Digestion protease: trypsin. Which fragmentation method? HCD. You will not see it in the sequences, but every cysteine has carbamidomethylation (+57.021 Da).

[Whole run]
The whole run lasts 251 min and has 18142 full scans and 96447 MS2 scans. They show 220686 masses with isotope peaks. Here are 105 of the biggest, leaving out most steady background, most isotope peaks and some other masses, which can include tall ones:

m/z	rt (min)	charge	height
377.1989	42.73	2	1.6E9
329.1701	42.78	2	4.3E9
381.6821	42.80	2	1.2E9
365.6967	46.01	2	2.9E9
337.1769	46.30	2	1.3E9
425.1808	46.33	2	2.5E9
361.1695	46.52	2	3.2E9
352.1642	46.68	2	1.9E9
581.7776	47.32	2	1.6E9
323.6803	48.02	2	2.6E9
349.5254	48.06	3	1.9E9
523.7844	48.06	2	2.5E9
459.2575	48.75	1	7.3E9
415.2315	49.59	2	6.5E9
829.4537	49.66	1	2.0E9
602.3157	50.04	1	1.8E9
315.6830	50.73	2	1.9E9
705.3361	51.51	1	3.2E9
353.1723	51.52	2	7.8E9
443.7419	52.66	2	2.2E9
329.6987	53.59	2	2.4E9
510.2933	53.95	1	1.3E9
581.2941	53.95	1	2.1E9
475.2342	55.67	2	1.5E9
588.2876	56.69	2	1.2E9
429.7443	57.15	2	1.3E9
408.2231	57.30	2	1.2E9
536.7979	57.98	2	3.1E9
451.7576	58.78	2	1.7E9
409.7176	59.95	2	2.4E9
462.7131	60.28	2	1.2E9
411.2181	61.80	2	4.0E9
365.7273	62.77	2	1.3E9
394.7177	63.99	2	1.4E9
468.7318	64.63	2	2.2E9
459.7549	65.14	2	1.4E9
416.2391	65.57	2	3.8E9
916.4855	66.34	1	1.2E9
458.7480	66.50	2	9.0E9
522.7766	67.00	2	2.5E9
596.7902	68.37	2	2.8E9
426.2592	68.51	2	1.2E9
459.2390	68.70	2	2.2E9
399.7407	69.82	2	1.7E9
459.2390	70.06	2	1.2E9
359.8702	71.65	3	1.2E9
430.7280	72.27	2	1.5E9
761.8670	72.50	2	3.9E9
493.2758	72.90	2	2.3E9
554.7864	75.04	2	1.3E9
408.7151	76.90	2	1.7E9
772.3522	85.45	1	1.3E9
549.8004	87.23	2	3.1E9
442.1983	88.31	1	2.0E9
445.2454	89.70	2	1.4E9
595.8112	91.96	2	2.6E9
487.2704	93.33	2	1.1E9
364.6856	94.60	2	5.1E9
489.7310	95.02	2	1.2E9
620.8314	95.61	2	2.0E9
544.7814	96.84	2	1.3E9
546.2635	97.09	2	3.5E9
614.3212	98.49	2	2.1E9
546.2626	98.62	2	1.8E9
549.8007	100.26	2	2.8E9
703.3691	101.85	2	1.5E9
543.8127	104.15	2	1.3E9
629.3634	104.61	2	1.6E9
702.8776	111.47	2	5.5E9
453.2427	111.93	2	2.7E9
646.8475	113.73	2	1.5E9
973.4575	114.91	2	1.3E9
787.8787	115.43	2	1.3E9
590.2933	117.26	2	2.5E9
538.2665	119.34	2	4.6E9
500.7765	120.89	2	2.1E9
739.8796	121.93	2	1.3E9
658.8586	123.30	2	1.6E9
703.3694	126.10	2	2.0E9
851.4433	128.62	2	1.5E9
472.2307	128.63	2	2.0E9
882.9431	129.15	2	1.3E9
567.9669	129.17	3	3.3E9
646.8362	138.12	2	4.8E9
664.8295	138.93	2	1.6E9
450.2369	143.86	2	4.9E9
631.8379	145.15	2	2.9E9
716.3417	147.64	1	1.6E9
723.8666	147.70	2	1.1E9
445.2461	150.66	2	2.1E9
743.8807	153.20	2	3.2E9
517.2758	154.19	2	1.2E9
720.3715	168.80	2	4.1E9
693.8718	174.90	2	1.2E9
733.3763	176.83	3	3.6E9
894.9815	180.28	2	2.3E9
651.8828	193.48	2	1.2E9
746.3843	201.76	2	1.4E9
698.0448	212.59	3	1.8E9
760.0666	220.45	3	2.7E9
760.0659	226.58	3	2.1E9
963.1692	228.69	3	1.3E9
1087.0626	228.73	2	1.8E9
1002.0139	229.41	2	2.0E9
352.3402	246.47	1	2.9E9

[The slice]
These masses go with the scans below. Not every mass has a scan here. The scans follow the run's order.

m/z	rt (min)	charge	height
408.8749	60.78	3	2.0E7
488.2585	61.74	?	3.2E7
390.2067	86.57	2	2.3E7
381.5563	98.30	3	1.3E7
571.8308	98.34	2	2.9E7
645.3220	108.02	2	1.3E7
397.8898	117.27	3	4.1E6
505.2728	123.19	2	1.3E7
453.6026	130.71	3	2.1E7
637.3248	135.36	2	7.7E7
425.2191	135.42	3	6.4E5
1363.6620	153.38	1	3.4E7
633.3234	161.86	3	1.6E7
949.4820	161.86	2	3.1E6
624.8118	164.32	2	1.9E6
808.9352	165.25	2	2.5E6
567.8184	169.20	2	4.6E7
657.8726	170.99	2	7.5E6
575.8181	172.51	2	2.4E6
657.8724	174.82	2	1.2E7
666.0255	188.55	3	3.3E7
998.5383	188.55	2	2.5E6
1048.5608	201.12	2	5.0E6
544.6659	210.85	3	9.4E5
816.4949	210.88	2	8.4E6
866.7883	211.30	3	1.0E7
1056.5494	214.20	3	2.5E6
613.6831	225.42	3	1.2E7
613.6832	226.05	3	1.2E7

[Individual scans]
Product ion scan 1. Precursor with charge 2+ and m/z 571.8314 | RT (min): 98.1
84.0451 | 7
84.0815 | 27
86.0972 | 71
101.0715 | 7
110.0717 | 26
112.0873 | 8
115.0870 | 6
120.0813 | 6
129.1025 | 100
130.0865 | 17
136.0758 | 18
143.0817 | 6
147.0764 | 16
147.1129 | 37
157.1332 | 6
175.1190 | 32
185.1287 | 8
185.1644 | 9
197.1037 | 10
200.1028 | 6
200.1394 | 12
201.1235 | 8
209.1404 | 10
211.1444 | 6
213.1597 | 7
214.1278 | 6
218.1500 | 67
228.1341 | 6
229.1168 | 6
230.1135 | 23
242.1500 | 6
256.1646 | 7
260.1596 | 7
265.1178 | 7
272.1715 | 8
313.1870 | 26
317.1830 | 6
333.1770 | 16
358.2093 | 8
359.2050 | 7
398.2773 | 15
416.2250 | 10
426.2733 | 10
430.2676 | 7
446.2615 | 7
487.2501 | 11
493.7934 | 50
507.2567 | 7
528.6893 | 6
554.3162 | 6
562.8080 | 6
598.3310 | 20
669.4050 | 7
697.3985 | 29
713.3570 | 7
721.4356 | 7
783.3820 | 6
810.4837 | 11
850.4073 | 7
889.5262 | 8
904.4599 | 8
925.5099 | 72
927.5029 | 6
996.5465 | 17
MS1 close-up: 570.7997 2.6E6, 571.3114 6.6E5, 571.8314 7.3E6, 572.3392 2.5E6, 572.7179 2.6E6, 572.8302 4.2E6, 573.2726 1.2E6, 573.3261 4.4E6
Assignment: GRAEALVLDAK
Confidence in the match: confident, 99%
Not ruled out: none found
Annotation: 84.0451 is E-H2O immonium, 84.0815 is K-NH3 immonium, 86.0972 is L/I immonium, 112.0873 is R-NH3 immonium, 129.1025 is y1-H2O+, 130.0865 is y1-NH3+, 147.1129 is y1+, 197.1037 is b2-NH3+, 200.1394 is y2-H2O+, 201.1235 is y2-NH3+, 214.1278 is b2+, 218.1500 is y2+, 333.1770 is y3+, 446.2615 is y4+, 598.3310 is b6+, 669.4050 is a7+, 697.3985 is b7+, 810.4837 is b8+, 925.5099 is b9+, 996.5465 is b10+

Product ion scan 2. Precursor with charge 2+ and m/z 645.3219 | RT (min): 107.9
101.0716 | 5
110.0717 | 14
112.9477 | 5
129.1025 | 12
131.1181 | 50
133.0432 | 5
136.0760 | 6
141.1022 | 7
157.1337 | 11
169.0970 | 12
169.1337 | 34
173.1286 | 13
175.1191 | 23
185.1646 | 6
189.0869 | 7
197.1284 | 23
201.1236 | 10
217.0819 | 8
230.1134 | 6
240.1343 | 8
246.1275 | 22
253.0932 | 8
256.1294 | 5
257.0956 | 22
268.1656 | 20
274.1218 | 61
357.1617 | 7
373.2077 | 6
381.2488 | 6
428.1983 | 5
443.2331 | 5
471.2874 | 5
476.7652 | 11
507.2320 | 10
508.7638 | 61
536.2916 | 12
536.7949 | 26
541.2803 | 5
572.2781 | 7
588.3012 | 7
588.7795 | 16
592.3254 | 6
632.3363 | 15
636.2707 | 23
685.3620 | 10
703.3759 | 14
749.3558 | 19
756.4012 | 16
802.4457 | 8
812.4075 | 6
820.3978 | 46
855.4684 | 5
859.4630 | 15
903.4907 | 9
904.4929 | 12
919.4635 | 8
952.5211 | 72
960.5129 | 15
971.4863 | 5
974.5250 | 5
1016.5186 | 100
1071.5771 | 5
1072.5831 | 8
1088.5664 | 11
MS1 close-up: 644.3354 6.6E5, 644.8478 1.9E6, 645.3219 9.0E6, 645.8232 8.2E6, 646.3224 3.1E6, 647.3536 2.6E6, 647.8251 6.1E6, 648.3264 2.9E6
Assignment: ICPVAIEQGM(ox)R
Confidence in the match: confident, 99%
Not ruled out: none found
Annotation: 101.0716 is Q immonium, 133.0432 is C(cam) immonium, 175.1191 is y1+, 246.1275 is a2+, 268.1656 is internal PVA, 274.1218 is b2+, 357.1617 is internal CPV, 381.2488 is internal PVAI, 428.1983 is internal CPVA, 443.2331 is y4-CH4SO+, 476.7652 is y9-CH4SO++, 507.2320 is y4+, 508.7638 is y9++, 541.2803 is b5+, 572.2781 is y5-CH4SO+, 588.7795 is y10++, 636.2707 is y5+, 685.3620 is y6-CH4SO+, 749.3558 is y6+, 756.4012 is y7-CH4SO+, 820.3978 is y7+, 855.4684 is y8-CH4SO+, 919.4635 is y8+, 952.5211 is y9-CH4SO+, 1016.5186 is y9+

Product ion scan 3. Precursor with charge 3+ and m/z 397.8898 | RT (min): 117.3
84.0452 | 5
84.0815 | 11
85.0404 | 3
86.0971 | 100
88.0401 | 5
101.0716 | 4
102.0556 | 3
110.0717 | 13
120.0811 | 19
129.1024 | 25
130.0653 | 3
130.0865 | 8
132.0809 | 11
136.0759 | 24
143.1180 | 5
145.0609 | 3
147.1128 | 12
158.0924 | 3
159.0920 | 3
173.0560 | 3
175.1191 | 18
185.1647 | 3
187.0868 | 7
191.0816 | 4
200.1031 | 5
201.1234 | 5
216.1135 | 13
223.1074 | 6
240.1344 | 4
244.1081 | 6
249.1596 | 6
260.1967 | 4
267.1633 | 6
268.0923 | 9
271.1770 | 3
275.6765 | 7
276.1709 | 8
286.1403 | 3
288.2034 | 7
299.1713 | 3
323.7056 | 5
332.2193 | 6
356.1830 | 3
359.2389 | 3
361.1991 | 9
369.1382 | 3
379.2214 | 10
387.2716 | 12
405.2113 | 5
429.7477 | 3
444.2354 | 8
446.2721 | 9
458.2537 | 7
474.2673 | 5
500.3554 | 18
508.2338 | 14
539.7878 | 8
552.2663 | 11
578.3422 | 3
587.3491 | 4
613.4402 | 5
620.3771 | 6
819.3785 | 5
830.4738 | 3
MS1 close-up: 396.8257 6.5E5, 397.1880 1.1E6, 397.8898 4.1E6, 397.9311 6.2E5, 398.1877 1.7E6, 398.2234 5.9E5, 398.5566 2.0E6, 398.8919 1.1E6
Assignment: IYGTHAAAFLK
Confidence in the match: probable, 95%
Not ruled out: none found
Annotation: 84.0815 is K-NH3 immonium, 86.0971 is L/I immonium, 110.0717 is H immonium, 120.0811 is F immonium, 129.1024 is y1-H2O+, 130.0865 is y1-NH3+, 136.0759 is Y immonium, 147.1128 is y1+, 249.1596 is a2+, 260.1967 is y2+, 379.2214 is y7++, 429.7477 is y8++, 458.2537 is y9++, 539.7878 is y10++, 620.3771 is y6+

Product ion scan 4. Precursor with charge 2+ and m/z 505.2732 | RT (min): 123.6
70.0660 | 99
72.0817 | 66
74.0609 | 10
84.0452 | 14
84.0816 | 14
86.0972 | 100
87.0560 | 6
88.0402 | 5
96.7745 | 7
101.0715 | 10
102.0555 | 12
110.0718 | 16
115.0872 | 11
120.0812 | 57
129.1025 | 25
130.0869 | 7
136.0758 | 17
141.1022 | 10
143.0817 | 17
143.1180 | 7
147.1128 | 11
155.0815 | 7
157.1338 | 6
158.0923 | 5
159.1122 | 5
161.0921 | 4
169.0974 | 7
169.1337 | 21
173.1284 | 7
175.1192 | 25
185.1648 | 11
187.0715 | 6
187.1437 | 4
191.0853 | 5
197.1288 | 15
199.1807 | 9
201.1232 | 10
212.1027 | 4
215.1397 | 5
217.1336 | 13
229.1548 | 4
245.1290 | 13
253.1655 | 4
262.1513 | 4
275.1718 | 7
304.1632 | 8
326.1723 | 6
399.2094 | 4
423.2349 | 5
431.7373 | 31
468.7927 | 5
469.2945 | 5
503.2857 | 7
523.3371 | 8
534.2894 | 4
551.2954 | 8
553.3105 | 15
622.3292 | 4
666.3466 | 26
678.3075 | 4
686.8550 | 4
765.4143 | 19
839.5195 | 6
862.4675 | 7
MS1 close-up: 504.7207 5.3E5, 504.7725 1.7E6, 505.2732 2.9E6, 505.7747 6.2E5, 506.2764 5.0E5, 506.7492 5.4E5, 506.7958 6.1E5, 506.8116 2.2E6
Assignment: FPVYVEGAK
Confidence in the match: confident, 99%
Not ruled out: none found
Annotation: 70.0660 is P immonium, 72.0817 is V immonium, 84.0452 is E-H2O immonium, 84.0816 is K-NH3 immonium, 102.0555 is E immonium, 120.0812 is F immonium, 129.1025 is y1-H2O+, 130.0869 is y1-NH3+, 136.0758 is Y immonium, 147.1128 is y1+, 169.1337 is internal PV-CO, 187.0715 is internal EG, 197.1288 is internal PV, 201.1232 is y2-NH3+, 217.1336 is a2+, 245.1290 is b2+, 275.1718 is y3+, 431.7373 is y8++, 503.2857 is y5+, 666.3466 is y6+, 765.4143 is y7+, 862.4675 is y8+

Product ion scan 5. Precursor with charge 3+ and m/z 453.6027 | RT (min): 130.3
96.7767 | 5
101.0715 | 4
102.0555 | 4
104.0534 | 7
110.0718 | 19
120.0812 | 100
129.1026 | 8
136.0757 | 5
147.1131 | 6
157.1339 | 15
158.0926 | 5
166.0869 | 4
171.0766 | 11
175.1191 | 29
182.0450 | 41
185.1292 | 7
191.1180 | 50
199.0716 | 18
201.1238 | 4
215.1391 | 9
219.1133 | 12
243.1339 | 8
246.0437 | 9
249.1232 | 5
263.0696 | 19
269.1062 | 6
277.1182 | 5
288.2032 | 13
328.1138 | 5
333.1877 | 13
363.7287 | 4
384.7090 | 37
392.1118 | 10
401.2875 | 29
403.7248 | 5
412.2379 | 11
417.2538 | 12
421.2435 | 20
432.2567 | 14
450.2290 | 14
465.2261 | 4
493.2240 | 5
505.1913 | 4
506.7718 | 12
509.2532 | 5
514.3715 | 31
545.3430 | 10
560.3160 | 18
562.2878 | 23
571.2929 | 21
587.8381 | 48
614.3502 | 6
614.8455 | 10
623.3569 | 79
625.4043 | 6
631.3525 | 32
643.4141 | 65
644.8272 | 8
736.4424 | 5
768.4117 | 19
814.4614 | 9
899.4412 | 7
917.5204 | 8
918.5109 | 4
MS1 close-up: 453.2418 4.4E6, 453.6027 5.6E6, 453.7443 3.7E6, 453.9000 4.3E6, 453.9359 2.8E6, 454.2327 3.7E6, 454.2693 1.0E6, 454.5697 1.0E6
Assignment: IATRPFQLVTGR
Confidence in the match: confident, 99%
Not ruled out: none found
Annotation: 101.0715 is Q immonium, 120.0812 is F immonium, 157.1339 is a2+, 158.0926 is y1-NH3+, 175.1191 is y1+, 185.1292 is b2+, 333.1877 is y3+, 432.2567 is y4+, 545.3430 is y5+, 587.8381 is y10++, 614.3502 is y11-H2O++, 614.8455 is y11-NH3++, 623.3569 is y11++, 814.4614 is b7+, 917.5204 is y8+

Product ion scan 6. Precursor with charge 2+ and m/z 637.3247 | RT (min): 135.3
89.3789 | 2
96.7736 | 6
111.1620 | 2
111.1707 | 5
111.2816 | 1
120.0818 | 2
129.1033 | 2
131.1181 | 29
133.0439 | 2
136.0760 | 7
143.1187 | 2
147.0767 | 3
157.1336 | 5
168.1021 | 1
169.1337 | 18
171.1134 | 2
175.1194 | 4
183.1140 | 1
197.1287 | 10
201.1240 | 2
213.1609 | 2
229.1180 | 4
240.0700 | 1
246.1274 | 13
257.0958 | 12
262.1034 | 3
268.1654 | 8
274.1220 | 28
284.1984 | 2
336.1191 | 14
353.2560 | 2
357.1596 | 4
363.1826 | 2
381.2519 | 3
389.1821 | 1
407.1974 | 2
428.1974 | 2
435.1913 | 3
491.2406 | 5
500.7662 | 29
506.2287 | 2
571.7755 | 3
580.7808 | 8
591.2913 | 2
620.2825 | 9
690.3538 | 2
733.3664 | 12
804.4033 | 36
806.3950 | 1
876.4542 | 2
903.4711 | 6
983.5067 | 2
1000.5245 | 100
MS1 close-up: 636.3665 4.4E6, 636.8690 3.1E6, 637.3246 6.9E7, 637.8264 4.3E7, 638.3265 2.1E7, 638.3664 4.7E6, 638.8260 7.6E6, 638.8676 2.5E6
Against scan 2, this peptide measures about 15.99 Da lighter. Recurring here: that scan's b2+ and y1+. Moved by the same mass: scan 2's y4+ to 491.2406, y5+ to 620.2825, y6+ to 733.3664, y7+ to 804.4033, y8+ to 903.4711.
Assignment: ICPVAIEQGMR
Confidence in the match: confident, 99%
Not ruled out: none found
Annotation: 133.0439 is C(cam) immonium, 143.1187 is internal VA-CO, 169.1337 is internal PV-CO, 171.1134 is internal VA, 175.1194 is y1+, 197.1287 is internal PV, 246.1274 is a2+, 268.1654 is internal PVA, 274.1220 is b2+, 284.1984 is internal VAI, 357.1596 is internal CPV, 363.1826 is y3+, 381.2519 is internal PVAI, 428.1974 is internal CPVA, 491.2406 is y4+, 500.7662 is y9++, 571.7755 is y10-H2O++, 580.7808 is y10++, 620.2825 is y5+, 733.3664 is y6+, 804.4033 is y7+, 903.4711 is y8+, 983.5067 is y9-NH3+, 1000.5245 is y9+

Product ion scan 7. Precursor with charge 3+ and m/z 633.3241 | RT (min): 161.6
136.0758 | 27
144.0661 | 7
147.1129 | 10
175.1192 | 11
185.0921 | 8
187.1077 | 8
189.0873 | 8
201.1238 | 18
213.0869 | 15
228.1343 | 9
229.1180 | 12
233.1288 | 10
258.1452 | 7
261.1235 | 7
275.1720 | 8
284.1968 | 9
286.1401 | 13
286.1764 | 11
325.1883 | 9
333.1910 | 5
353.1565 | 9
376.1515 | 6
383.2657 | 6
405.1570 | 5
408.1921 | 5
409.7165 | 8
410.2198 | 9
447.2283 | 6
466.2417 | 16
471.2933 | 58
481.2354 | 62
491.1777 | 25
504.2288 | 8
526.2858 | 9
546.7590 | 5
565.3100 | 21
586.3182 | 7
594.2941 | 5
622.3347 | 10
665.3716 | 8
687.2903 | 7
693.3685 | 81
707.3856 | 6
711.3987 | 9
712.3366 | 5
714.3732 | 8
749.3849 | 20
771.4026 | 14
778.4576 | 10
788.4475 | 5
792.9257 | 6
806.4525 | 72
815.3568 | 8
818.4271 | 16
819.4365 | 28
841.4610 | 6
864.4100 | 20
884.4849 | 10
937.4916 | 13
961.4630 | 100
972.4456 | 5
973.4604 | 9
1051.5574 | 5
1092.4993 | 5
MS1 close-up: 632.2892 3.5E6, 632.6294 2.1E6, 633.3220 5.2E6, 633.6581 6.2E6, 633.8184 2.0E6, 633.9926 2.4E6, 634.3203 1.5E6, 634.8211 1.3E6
Assignment: SGHALVGALMPDYDPVQK
Confidence in the match: confident, 99%
Not ruled out: none found
Annotation: 136.0758 is Y immonium, 147.1129 is y1+, 185.0921 is internal PD-CO, 213.0869 is internal PD, 228.1343 is internal VQ, 258.1452 is y2-NH3+, 275.1720 is y2+, 284.1968 is internal ALV, 325.1883 is internal PVQ, 353.1565 is b4+, 376.1515 is internal PDY, 466.2417 is b5+, 471.2933 is y4+, 481.2354 is y8++, 491.1777 is internal PDYD, 546.7590 is y9++, 565.3100 is b6+, 586.3182 is y5+, 594.2941 is y10-H2O++, 622.3347 is b7+, 665.3716 is a8+, 693.3685 is b8+, 749.3849 is y6+, 778.4576 is a9+, 788.4475 is b9-H2O+, 806.4525 is b9+, 864.4100 is y7+, 937.4916 is b10+, 961.4630 is y8+, 1092.4993 is y9+

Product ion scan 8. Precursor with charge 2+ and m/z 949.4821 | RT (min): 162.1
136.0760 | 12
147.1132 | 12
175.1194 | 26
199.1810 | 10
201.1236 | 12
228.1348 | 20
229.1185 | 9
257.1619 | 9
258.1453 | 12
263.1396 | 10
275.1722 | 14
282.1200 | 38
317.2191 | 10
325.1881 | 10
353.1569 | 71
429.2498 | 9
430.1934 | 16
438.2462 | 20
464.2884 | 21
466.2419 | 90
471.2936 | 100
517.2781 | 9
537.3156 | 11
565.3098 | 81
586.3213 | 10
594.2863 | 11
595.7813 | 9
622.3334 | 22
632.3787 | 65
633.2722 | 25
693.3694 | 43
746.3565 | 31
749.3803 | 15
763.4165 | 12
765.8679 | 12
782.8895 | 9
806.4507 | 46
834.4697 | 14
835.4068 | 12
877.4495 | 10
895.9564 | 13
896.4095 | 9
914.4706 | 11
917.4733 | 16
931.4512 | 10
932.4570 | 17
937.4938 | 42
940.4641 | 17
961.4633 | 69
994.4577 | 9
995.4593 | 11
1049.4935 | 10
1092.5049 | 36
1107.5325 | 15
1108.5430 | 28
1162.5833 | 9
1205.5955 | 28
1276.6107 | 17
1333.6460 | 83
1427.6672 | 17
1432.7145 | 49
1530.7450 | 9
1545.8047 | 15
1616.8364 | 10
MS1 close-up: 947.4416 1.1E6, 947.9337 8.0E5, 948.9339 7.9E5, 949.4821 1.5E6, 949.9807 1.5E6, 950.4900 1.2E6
The same neutral mass as scan 7, in a different charge state. Recurring here: scan 7's b10+, y1+, y2+, y4+, y5+, y6+, y8+ and y9+.
Assignment: SGHALVGALMPDYDPVQK
Confidence in the match: confident, 99%
Not ruled out: none found
Annotation: 136.0760 is Y immonium, 147.1132 is y1+, 228.1348 is internal VQ, 257.1619 is y2-H2O+, 258.1453 is y2-NH3+, 275.1722 is y2+, 282.1200 is b3+, 325.1881 is internal PVQ, 353.1569 is b4+, 438.2462 is a5+, 466.2419 is b5+, 471.2936 is y4+, 537.3156 is a6+, 565.3098 is b6+, 586.3213 is y5+, 622.3334 is b7+, 693.3694 is b8+, 749.3803 is y6+, 806.4507 is b9+, 877.4495 is y16++, 937.4938 is b10+, 961.4633 is y8+, 1092.5049 is y9+, 1205.5955 is y10+, 1333.6460 is y12+, 1427.6672 is b14+, 1432.7145 is y13+, 1545.8047 is y14+, 1616.8364 is y15+

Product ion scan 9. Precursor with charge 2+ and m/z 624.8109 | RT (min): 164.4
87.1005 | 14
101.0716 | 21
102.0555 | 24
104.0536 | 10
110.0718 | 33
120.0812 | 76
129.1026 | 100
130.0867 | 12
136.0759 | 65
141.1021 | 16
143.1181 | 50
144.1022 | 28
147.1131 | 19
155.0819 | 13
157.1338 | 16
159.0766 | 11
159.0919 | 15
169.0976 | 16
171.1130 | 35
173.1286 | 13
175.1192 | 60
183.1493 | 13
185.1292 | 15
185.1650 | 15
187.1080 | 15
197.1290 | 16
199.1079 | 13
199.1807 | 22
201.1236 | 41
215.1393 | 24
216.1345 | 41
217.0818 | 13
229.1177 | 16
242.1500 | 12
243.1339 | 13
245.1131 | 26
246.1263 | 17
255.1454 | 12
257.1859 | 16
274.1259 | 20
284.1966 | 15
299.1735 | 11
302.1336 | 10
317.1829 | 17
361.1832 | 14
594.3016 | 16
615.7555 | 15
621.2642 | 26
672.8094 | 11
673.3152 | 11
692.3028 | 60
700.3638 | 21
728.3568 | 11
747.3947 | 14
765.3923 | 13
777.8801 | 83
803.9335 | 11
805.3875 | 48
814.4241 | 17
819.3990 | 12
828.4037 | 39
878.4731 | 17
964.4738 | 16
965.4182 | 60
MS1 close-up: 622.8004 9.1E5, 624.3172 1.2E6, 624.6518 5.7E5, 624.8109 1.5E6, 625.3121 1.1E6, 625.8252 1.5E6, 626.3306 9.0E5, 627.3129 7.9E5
Assignment: GLICLAMEGER
Confidence in the match: confident, 99%
Not ruled out: none found
Annotation: 102.0555 is E immonium, 104.0536 is M immonium, 143.1181 is a2+, 171.1130 is b2+, 175.1192 is y1+, 284.1966 is b3+, 302.1336 is y5-H2O++, 361.1832 is y3+, 621.2642 is y5+, 692.3028 is y6+, 805.3875 is y7+, 965.4182 is y8+

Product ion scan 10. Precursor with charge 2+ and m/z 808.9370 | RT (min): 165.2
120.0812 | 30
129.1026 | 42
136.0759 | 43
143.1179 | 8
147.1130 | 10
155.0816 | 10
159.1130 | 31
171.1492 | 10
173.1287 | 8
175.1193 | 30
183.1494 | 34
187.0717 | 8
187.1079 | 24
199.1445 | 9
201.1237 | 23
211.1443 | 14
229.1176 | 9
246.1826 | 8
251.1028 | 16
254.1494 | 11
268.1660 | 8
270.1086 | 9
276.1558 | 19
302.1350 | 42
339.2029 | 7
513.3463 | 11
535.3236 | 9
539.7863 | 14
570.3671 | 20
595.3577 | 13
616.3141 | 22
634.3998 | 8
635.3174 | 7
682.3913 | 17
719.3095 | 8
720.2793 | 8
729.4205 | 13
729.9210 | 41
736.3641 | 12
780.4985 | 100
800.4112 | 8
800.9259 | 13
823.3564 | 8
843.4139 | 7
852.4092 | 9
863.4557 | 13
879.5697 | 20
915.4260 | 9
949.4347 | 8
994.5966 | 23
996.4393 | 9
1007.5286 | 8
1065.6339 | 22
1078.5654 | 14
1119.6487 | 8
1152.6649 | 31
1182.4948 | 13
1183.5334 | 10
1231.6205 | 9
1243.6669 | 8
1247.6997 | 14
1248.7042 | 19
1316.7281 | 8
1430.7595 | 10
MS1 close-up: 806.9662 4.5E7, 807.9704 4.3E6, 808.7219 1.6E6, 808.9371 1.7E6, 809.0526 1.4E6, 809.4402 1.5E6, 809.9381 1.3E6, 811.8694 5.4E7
Assignment: SVDYSADVPLGPGIVK
Confidence in the match: confident, 99%
Not ruled out: none found
Annotation: 129.1026 is y1-H2O+, 136.0759 is Y immonium, 147.1130 is y1+, 159.1130 is a2+, 187.1079 is b2+, 246.1826 is y2+, 268.1660 is internal PLG, 302.1350 is b3+, 513.3463 is y5+, 535.3236 is internal PLGPGI, 570.3671 is y6+, 720.2793 is b7-H2O+, 780.4985 is y8+, 800.4112 is parent-NH3++, 879.5697 is y9+, 994.5966 is y10+, 1065.6339 is y11+, 1152.6649 is y12+, 1430.7595 is y14+

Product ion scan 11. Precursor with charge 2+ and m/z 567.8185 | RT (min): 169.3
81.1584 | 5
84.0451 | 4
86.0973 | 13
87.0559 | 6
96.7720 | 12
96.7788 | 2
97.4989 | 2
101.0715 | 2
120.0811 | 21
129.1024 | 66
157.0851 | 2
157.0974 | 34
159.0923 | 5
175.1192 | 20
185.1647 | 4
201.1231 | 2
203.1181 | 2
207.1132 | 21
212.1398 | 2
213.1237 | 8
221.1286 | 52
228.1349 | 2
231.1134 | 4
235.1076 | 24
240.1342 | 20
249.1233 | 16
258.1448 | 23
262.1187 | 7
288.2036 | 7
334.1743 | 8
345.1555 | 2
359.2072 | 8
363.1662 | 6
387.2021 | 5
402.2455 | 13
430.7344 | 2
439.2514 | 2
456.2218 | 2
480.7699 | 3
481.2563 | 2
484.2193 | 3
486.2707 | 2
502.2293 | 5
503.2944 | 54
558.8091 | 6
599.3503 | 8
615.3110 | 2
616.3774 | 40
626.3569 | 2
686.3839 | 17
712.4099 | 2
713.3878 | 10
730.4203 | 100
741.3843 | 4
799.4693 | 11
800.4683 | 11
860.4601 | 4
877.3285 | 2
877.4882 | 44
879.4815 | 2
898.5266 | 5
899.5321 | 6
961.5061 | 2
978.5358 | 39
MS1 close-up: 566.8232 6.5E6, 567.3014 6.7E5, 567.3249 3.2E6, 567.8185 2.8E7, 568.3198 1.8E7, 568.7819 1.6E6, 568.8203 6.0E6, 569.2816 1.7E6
Assignment: GVTFNLTNLR
Confidence in the match: confident, 99%
Not ruled out: none found
Annotation: 86.0973 is L/I immonium, 87.0559 is N immonium, 120.0811 is F immonium, 129.1024 is a2+, 157.0974 is b2+, 175.1192 is y1+, 201.1231 is internal VT, 221.1286 is internal TF-CO, 228.1349 is internal NL, 231.1134 is internal TF-H2O, 240.1342 is b3-H2O+, 249.1233 is internal TF, 258.1448 is b3+, 262.1187 is internal FN, 288.2036 is y2+, 345.1555 is internal TFN-H2O, 363.1662 is internal TFN, 387.2021 is b4-H2O+, 402.2455 is y3+, 430.7344 is y7-NH3++, 439.2514 is y7++, 480.7699 is y8-H2O++, 481.2563 is y8-NH3++, 486.2707 is y4-NH3+, 502.2293 is b5-NH3+, 503.2944 is y4+, 558.8091 is parent-H2O++, 599.3503 is y5-NH3+, 615.3110 is b6-NH3+, 616.3774 is y5+, 712.4099 is y6-H2O+, 713.3878 is y6-NH3+, 730.4203 is y6+, 860.4601 is y7-NH3+, 877.4882 is y7+, 961.5061 is y8-NH3+, 978.5358 is y8+

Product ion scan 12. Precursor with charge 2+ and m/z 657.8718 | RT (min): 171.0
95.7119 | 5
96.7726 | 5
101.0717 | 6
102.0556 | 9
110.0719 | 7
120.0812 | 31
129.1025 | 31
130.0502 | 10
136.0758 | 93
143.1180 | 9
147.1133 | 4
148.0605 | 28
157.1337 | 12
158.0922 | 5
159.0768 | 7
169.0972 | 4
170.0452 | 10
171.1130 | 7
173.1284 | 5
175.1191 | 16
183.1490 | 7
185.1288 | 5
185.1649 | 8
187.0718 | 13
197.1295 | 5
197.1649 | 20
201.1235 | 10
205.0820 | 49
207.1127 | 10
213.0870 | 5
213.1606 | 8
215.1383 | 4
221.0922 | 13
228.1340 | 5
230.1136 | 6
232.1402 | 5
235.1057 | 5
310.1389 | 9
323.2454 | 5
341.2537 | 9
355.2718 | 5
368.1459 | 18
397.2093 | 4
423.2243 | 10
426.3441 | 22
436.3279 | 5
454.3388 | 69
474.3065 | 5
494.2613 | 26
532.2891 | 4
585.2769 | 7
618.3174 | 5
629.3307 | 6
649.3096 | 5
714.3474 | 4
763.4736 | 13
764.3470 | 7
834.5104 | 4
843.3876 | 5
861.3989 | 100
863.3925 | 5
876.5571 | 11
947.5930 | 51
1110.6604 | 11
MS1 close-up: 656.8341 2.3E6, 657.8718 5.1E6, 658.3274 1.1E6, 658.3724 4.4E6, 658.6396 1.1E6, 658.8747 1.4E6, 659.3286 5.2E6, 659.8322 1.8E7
Assignment: KLVIPPDLAYGE
Confidence in the match: confident, 99%
Not ruled out: none found
Annotation: 102.0556 is E immonium, 130.0502 is y1-H2O+, 136.0758 is Y immonium, 148.0605 is y1+, 157.1337 is internal LA-CO, 185.1288 is internal LA, 185.1649 is internal LV-CO, 187.0718 is y2-H2O+, 205.0820 is y2+, 207.1127 is internal AY-CO, 213.0870 is internal PD, 213.1606 is internal LV, 221.0922 is internal YG, 235.1057 is internal AY, 310.1389 is internal PPD, 323.2454 is b3-H2O+, 341.2537 is b3+, 368.1459 is y3+, 397.2093 is internal PDLA, 423.2243 is internal IPPD, 426.3441 is a4+, 436.3279 is b4-H2O+, 454.3388 is b4+, 494.2613 is internal PPDLA, 763.4736 is b7+, 764.3470 is y7+, 843.3876 is y8-H2O+, 861.3989 is y8+, 876.5571 is b8+, 947.5930 is b9+, 1110.6604 is b10+

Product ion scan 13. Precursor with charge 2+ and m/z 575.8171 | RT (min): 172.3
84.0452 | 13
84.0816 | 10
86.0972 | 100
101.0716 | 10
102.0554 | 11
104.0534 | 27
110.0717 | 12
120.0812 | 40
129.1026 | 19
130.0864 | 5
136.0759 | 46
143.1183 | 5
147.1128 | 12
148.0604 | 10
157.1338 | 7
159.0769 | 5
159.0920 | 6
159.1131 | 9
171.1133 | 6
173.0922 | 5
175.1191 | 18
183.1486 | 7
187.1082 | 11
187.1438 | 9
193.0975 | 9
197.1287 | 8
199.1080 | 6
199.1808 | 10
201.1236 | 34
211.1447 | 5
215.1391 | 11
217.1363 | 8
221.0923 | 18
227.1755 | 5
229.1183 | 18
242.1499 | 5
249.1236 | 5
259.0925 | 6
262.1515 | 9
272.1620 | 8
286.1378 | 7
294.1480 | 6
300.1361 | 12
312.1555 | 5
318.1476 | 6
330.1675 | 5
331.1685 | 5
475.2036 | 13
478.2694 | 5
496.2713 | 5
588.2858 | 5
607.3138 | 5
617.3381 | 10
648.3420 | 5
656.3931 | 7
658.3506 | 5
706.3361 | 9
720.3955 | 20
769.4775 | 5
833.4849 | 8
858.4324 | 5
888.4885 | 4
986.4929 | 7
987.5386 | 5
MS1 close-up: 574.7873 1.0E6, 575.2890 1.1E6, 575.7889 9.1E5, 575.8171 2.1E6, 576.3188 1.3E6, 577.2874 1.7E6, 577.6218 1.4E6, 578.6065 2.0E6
Assignment: VSMILELAM(ox)K
Confidence in the match: confident, 99%
Not ruled out: none found
Annotation: 84.0452 is E-H2O immonium, 84.0816 is K-NH3 immonium, 86.0972 is L/I immonium, 102.0554 is E immonium, 104.0534 is M immonium, 129.1026 is y1-H2O+, 130.0864 is y1-NH3+, 147.1128 is y1+, 159.1131 is a2+, 187.1082 is b2+, 294.1480 is y2+, 300.1361 is b3-H2O+, 318.1476 is b3+, 478.2694 is y4+, 607.3138 is y5+, 656.3931 is y6-CH4SO+, 720.3955 is y6+, 769.4775 is y7-CH4SO+, 833.4849 is y7+

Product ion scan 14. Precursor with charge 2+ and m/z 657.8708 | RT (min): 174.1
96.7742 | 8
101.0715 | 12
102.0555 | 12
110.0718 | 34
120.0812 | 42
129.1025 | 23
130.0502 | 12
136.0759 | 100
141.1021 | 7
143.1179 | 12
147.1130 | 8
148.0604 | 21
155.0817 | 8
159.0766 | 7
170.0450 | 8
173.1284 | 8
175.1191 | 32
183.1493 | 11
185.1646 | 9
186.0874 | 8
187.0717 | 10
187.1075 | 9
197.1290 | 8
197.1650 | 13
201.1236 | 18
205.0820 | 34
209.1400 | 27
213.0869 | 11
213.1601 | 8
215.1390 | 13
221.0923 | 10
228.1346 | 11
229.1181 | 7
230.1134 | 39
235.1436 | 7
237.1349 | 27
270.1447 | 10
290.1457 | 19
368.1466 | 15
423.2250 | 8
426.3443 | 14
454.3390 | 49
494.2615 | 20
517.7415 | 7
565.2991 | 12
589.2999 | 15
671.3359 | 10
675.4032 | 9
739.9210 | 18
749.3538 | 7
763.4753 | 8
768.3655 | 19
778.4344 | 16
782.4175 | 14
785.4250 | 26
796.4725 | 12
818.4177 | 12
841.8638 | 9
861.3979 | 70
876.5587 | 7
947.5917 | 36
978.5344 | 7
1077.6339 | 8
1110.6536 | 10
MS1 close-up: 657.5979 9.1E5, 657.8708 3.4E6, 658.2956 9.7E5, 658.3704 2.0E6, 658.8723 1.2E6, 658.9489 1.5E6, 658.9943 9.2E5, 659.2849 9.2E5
The same precursor as scan 12, but 3 min later. The peaks in common include that scan's b7+, b8+, b9+, b10+, y1+, y2+, y3+ and y8+.
Assignment: KLVIPPDLAYGE
Confidence in the match: confident, 99%
Not ruled out: none found
Annotation: 102.0555 is E immonium, 130.0502 is y1-H2O+, 136.0759 is Y immonium, 148.0604 is y1+, 187.0717 is y2-H2O+, 205.0820 is y2+, 368.1466 is y3+, 423.2250 is internal IPPD, 426.3443 is a4+, 454.3390 is b4+, 494.2615 is internal PPDLA, 763.4753 is b7+, 861.3979 is y8+, 876.5587 is b8+, 947.5917 is b9+, 1110.6536 is b10+

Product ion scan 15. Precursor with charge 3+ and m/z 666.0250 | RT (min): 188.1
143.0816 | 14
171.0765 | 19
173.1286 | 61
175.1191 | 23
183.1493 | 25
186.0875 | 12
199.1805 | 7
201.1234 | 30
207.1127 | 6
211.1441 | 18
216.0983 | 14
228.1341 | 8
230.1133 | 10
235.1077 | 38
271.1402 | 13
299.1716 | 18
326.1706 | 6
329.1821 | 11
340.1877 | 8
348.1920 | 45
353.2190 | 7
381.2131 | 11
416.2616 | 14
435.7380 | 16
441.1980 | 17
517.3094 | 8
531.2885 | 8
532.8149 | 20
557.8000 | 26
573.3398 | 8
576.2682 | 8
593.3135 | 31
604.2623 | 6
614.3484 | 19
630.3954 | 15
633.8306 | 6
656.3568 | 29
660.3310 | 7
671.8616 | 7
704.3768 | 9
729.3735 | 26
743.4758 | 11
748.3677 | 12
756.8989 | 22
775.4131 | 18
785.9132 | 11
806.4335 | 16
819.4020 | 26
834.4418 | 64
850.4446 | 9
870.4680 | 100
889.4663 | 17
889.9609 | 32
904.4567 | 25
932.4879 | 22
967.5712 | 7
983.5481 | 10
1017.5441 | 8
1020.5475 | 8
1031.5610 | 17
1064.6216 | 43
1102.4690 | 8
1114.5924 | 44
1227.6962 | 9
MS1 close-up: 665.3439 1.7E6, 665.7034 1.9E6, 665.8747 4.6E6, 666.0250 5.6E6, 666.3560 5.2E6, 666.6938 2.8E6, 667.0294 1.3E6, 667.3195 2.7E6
Assignment: TVQPIDDYPSHLLQTLR
Confidence in the match: confident, 99%
Not ruled out: none found
Annotation: 173.1286 is a2+, 175.1191 is y1+, 201.1234 is b2+, 326.1706 is internal PID, 329.1821 is b3+, 441.1980 is internal PIDD, 517.3094 is y4+, 532.8149 is y9++, 604.2623 is internal PIDDY, 614.3484 is y10++, 630.3954 is y5+, 671.8616 is y11++, 729.3735 is y12++, 743.4758 is y6+, 785.9132 is y13++, 834.4418 is y14++, 889.4663 is y15-H2O++, 889.9609 is y15-NH3++, 967.5712 is y8+, 1064.6216 is y9+, 1227.6962 is y10+

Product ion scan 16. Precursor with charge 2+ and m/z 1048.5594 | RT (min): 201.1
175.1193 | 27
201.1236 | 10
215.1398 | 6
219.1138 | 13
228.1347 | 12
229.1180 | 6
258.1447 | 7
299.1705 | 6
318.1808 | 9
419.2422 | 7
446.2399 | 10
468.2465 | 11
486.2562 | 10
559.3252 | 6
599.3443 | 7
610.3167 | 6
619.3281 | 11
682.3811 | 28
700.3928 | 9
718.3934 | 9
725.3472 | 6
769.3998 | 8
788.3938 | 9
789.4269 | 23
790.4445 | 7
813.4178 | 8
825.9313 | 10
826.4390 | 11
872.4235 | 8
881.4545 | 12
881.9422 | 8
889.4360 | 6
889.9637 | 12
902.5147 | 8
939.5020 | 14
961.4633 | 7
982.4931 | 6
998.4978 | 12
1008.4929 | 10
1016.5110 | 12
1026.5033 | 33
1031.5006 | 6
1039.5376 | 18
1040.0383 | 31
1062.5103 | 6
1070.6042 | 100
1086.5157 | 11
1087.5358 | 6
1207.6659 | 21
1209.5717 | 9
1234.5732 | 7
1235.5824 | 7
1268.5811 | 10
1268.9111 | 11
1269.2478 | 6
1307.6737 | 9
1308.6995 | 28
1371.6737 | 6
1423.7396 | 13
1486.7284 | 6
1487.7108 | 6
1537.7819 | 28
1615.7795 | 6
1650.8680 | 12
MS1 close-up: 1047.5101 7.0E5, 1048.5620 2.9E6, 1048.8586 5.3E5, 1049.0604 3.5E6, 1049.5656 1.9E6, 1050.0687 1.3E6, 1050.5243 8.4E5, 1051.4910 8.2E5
Assignment: FAVQLNDTHPAIAVAELMR
Confidence in the match: confident, 99%
Not ruled out: none found
Annotation: 175.1193 is y1+, 219.1138 is b2+, 228.1347 is internal VQ, 299.1705 is internal AVQ, 318.1808 is b3+, 419.2422 is y3+, 446.2399 is b4+, 559.3252 is b5+, 619.3281 is y5+, 718.3934 is y6+, 769.3998 is y14++, 788.3938 is b7+, 789.4269 is y7+, 825.9313 is y15++, 826.4390 is y15++ M+1, 872.4235 is b8-NH3+, 881.4545 is y16-NH3++, 889.4360 is b8+, 889.9637 is y16++, 902.5147 is y8+, 939.5020 is y17++, 1008.4929 is b9-H2O+, 1026.5033 is b9+, 1039.5376 is parent-H2O++, 1040.0383 is parent-NH3++, 1070.6042 is y10+, 1207.6659 is y11+, 1307.6737 is b12+, 1308.6995 is y12+, 1423.7396 is y13+, 1537.7819 is y14+, 1650.8680 is y15+

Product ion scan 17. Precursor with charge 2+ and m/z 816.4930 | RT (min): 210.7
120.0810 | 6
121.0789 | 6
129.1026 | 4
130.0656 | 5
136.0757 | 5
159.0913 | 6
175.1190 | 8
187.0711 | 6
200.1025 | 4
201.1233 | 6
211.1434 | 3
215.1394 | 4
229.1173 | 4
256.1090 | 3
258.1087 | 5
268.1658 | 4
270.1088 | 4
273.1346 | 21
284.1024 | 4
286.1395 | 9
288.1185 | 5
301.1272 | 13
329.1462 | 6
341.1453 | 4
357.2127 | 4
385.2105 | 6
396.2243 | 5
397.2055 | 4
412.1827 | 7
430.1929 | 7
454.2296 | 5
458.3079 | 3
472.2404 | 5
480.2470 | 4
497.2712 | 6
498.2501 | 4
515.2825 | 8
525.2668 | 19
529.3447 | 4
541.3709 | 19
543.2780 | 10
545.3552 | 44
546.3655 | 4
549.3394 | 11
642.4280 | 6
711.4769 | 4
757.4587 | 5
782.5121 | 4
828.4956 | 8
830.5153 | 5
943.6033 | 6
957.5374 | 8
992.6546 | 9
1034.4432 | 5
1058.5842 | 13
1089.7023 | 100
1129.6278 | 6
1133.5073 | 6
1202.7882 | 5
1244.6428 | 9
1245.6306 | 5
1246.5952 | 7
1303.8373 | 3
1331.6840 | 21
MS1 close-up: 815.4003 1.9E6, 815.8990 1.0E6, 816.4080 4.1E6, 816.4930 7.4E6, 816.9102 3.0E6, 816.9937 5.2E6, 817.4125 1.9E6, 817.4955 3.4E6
Assignment: AAGETLPPLAGIPLAIK
Confidence in the match: confident, 99%
Not ruled out: none found
Annotation: 129.1026 is y1-H2O+, 187.0711 is internal GE, 200.1025 is b3+, 211.1434 is internal LP, 215.1394 is internal TL, 258.1087 is internal AGE, 268.1658 is internal GIP, 270.1088 is internal GET-H2O, 288.1185 is internal GET, 329.1462 is b4+, 412.1827 is b5-H2O+, 430.1929 is b5+, 515.2825 is a6+, 525.2668 is b6-H2O+, 541.3709 is y5+, 543.2780 is b6+, 545.3552 is y11++, 549.3394 is internal PPLAGI, 711.4769 is y7+, 782.5121 is y8+, 992.6546 is y10+, 1089.7023 is y11+, 1202.7882 is y12+, 1303.8373 is y13+

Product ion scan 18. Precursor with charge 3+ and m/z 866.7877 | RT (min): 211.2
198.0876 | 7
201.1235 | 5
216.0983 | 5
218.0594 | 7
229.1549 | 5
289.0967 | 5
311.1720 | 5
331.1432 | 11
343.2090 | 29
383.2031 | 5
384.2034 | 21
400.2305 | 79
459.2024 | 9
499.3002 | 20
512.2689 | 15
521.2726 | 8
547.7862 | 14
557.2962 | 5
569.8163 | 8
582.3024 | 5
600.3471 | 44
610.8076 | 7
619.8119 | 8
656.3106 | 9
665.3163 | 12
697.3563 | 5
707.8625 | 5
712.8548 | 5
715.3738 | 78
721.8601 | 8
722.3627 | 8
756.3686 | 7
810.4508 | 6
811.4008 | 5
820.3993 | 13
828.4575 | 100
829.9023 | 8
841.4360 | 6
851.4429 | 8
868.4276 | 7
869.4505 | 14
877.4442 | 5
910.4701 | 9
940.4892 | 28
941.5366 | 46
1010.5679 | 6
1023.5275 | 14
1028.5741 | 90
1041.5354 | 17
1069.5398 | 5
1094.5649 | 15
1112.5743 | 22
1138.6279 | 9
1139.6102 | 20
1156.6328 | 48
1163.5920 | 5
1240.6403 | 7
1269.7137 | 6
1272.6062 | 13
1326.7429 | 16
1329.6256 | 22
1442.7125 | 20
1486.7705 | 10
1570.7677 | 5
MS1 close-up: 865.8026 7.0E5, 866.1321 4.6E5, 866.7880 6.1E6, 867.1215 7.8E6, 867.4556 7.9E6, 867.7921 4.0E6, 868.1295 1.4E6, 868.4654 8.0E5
Assignment: VFHPTSSLATACGLQTLIDVSGPAR
Confidence in the match: probable, 90%
Not ruled out: VFHPTSSLATACGLQTLIDSVGPAR (unlikely, 5%)
The peaks leave doubt about the order of one residue pair.
Annotation, assuming the first: 201.1235 is internal SL, 218.0594 is internal CG, 289.0967 is internal ACG, 331.1432 is internal CGL, 343.2090 is y3+, 383.2031 is y4-NH3+, 384.2034 is b3+, 400.2305 is y4+, 459.2024 is internal CGLQ, 512.2689 is b10-H2O++, 521.2726 is b10++, 547.7862 is b11-H2O++, 557.2962 is internal PTSSLA, 569.8163 is y11-H2O++, 582.3024 is b5+, 656.3106 is b13-H2O++, 665.3163 is b13++, 712.8548 is b14-H2O++, 721.8601 is b14++, 722.3627 is b14++ M+1, 756.3686 is b7+, 851.4429 is b8-H2O+, 869.4505 is b8+, 940.4892 is b9+, 1010.5679 is y10-H2O+, 1023.5275 is b10-H2O+, 1028.5741 is y10+, 1041.5354 is b10+, 1094.5649 is b11-H2O+, 1112.5743 is b11+, 1138.6279 is y11-H2O+, 1139.6102 is y11-NH3+, 1156.6328 is y11+, 1269.7137 is y12+, 1272.6062 is b12+, 1326.7429 is y13+, 1329.6256 is b13+, 1442.7125 is b14+, 1486.7705 is y14+, 1570.7677 is b15+

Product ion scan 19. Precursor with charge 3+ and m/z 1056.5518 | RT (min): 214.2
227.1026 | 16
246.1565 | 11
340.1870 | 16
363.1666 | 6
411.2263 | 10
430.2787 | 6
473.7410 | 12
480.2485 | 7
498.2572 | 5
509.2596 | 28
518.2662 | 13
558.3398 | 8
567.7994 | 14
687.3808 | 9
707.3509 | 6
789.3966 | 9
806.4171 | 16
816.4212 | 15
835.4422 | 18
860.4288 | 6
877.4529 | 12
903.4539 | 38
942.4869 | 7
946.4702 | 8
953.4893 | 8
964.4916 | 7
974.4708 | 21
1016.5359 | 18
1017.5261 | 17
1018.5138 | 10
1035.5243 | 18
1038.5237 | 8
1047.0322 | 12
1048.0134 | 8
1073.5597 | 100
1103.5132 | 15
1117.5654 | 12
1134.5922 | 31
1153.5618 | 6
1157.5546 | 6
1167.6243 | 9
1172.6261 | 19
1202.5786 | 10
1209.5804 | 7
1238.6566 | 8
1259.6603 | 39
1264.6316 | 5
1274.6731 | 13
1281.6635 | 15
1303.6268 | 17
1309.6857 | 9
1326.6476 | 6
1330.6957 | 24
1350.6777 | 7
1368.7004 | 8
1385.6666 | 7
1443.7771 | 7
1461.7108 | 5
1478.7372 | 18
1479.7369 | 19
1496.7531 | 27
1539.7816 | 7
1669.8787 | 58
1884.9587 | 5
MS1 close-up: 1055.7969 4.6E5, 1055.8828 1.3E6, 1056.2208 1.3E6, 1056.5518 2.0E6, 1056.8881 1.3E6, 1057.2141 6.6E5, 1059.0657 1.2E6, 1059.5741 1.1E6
Assignment: QVNHDLVASAVFSQPELAGVGLSEETAIER isolated at M+1
Confidence in the match: probable, 90%
Not ruled out: none found
Annotation: 340.1870 is internal PEL, 363.1666 is internal FSQ, 411.2263 is internal PELA, 473.7410 is b9-H2O++, 509.2596 is b10-H2O++, 518.2662 is b10++, 567.7994 is b11++, 707.3509 is b6+, 789.3966 is b7-NH3+, 806.4171 is b7+, 860.4288 is b8-NH3+, 877.4529 is b8+, 942.4869 is y27+++, 946.4702 is b9-H2O+, 964.4916 is b9+, 1035.5243 is b10+, 1117.5654 is b11-NH3+, 1134.5922 is b11+, 1264.6316 is b12-NH3+, 1281.6635 is b12+, 1350.6777 is b13-H2O+, 1368.7004 is b13+, 1478.7372 is b14-H2O+, 1479.7369 is b14-NH3+, 1496.7531 is b14+

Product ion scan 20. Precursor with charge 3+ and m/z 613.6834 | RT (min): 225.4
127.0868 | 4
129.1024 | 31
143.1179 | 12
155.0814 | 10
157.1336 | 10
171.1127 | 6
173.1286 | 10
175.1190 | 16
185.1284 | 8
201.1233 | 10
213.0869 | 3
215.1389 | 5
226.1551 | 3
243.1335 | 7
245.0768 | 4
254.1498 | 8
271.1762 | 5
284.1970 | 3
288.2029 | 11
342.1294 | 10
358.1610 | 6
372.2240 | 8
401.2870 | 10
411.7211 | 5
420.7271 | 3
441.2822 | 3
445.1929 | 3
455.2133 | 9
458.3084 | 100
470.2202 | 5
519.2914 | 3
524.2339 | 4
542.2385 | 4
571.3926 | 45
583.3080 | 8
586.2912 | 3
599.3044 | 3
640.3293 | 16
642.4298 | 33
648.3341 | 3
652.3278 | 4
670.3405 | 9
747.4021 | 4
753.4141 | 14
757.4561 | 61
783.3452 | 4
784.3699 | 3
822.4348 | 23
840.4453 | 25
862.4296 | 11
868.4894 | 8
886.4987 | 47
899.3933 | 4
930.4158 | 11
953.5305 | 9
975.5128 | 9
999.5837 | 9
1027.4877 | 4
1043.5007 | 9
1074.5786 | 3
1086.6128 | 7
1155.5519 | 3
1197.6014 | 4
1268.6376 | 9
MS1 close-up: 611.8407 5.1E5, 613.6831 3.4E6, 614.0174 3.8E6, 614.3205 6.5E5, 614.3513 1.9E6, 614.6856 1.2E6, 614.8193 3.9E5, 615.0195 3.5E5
Assignment: none found

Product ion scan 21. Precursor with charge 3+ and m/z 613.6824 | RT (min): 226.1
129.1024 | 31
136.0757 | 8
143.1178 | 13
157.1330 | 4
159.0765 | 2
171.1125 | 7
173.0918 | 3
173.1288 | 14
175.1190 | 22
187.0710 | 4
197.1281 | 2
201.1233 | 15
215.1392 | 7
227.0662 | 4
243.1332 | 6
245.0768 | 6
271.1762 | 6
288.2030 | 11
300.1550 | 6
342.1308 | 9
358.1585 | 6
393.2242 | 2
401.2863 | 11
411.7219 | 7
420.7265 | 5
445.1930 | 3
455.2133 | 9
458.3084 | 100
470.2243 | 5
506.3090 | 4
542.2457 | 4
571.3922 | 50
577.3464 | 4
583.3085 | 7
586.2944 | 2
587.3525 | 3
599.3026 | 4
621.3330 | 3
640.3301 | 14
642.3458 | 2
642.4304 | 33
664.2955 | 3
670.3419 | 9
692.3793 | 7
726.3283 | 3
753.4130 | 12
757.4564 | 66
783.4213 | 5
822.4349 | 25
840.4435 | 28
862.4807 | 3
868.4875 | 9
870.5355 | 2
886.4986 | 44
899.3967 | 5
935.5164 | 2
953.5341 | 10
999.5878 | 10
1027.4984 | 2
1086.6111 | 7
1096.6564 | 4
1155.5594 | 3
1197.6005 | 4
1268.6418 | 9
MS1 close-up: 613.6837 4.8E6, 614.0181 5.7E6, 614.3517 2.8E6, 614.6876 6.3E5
Assignment: unidentified

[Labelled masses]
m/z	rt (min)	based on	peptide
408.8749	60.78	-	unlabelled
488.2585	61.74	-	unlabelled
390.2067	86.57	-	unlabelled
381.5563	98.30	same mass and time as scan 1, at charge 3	GRAEALVLDAK
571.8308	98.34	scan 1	GRAEALVLDAK
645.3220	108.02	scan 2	ICPVAIEQGM(ox)R
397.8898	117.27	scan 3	IYGTHAAAFLK
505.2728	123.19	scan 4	FPVYVEGAK
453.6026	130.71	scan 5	IATRPFQLVTGR
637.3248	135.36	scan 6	ICPVAIEQGMR
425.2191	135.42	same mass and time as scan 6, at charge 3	ICPVAIEQGMR
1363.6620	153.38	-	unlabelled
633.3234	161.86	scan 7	SGHALVGALMPDYDPVQK
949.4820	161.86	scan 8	SGHALVGALMPDYDPVQK
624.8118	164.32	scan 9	GLICLAMEGER
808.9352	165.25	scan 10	SVDYSADVPLGPGIVK
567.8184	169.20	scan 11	GVTFNLTNLR
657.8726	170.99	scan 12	KLVIPPDLAYGE
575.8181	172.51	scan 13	VSMILELAM(ox)K
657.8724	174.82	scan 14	KLVIPPDLAYGE
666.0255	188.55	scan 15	TVQPIDDYPSHLLQTLR
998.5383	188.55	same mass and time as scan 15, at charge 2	TVQPIDDYPSHLLQTLR
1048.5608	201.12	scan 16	FAVQLNDTHPAIAVAELMR
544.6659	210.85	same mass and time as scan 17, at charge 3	AAGETLPPLAGIPLAIK
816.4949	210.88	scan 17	AAGETLPPLAGIPLAIK
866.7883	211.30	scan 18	VFHPTSSLATACGLQTLIDVSGPAR
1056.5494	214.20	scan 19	QVNHDLVASAVFSQPELAGVGLSEETAIER isolated at M+1
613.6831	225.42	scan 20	unlabelled
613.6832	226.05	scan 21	unlabelled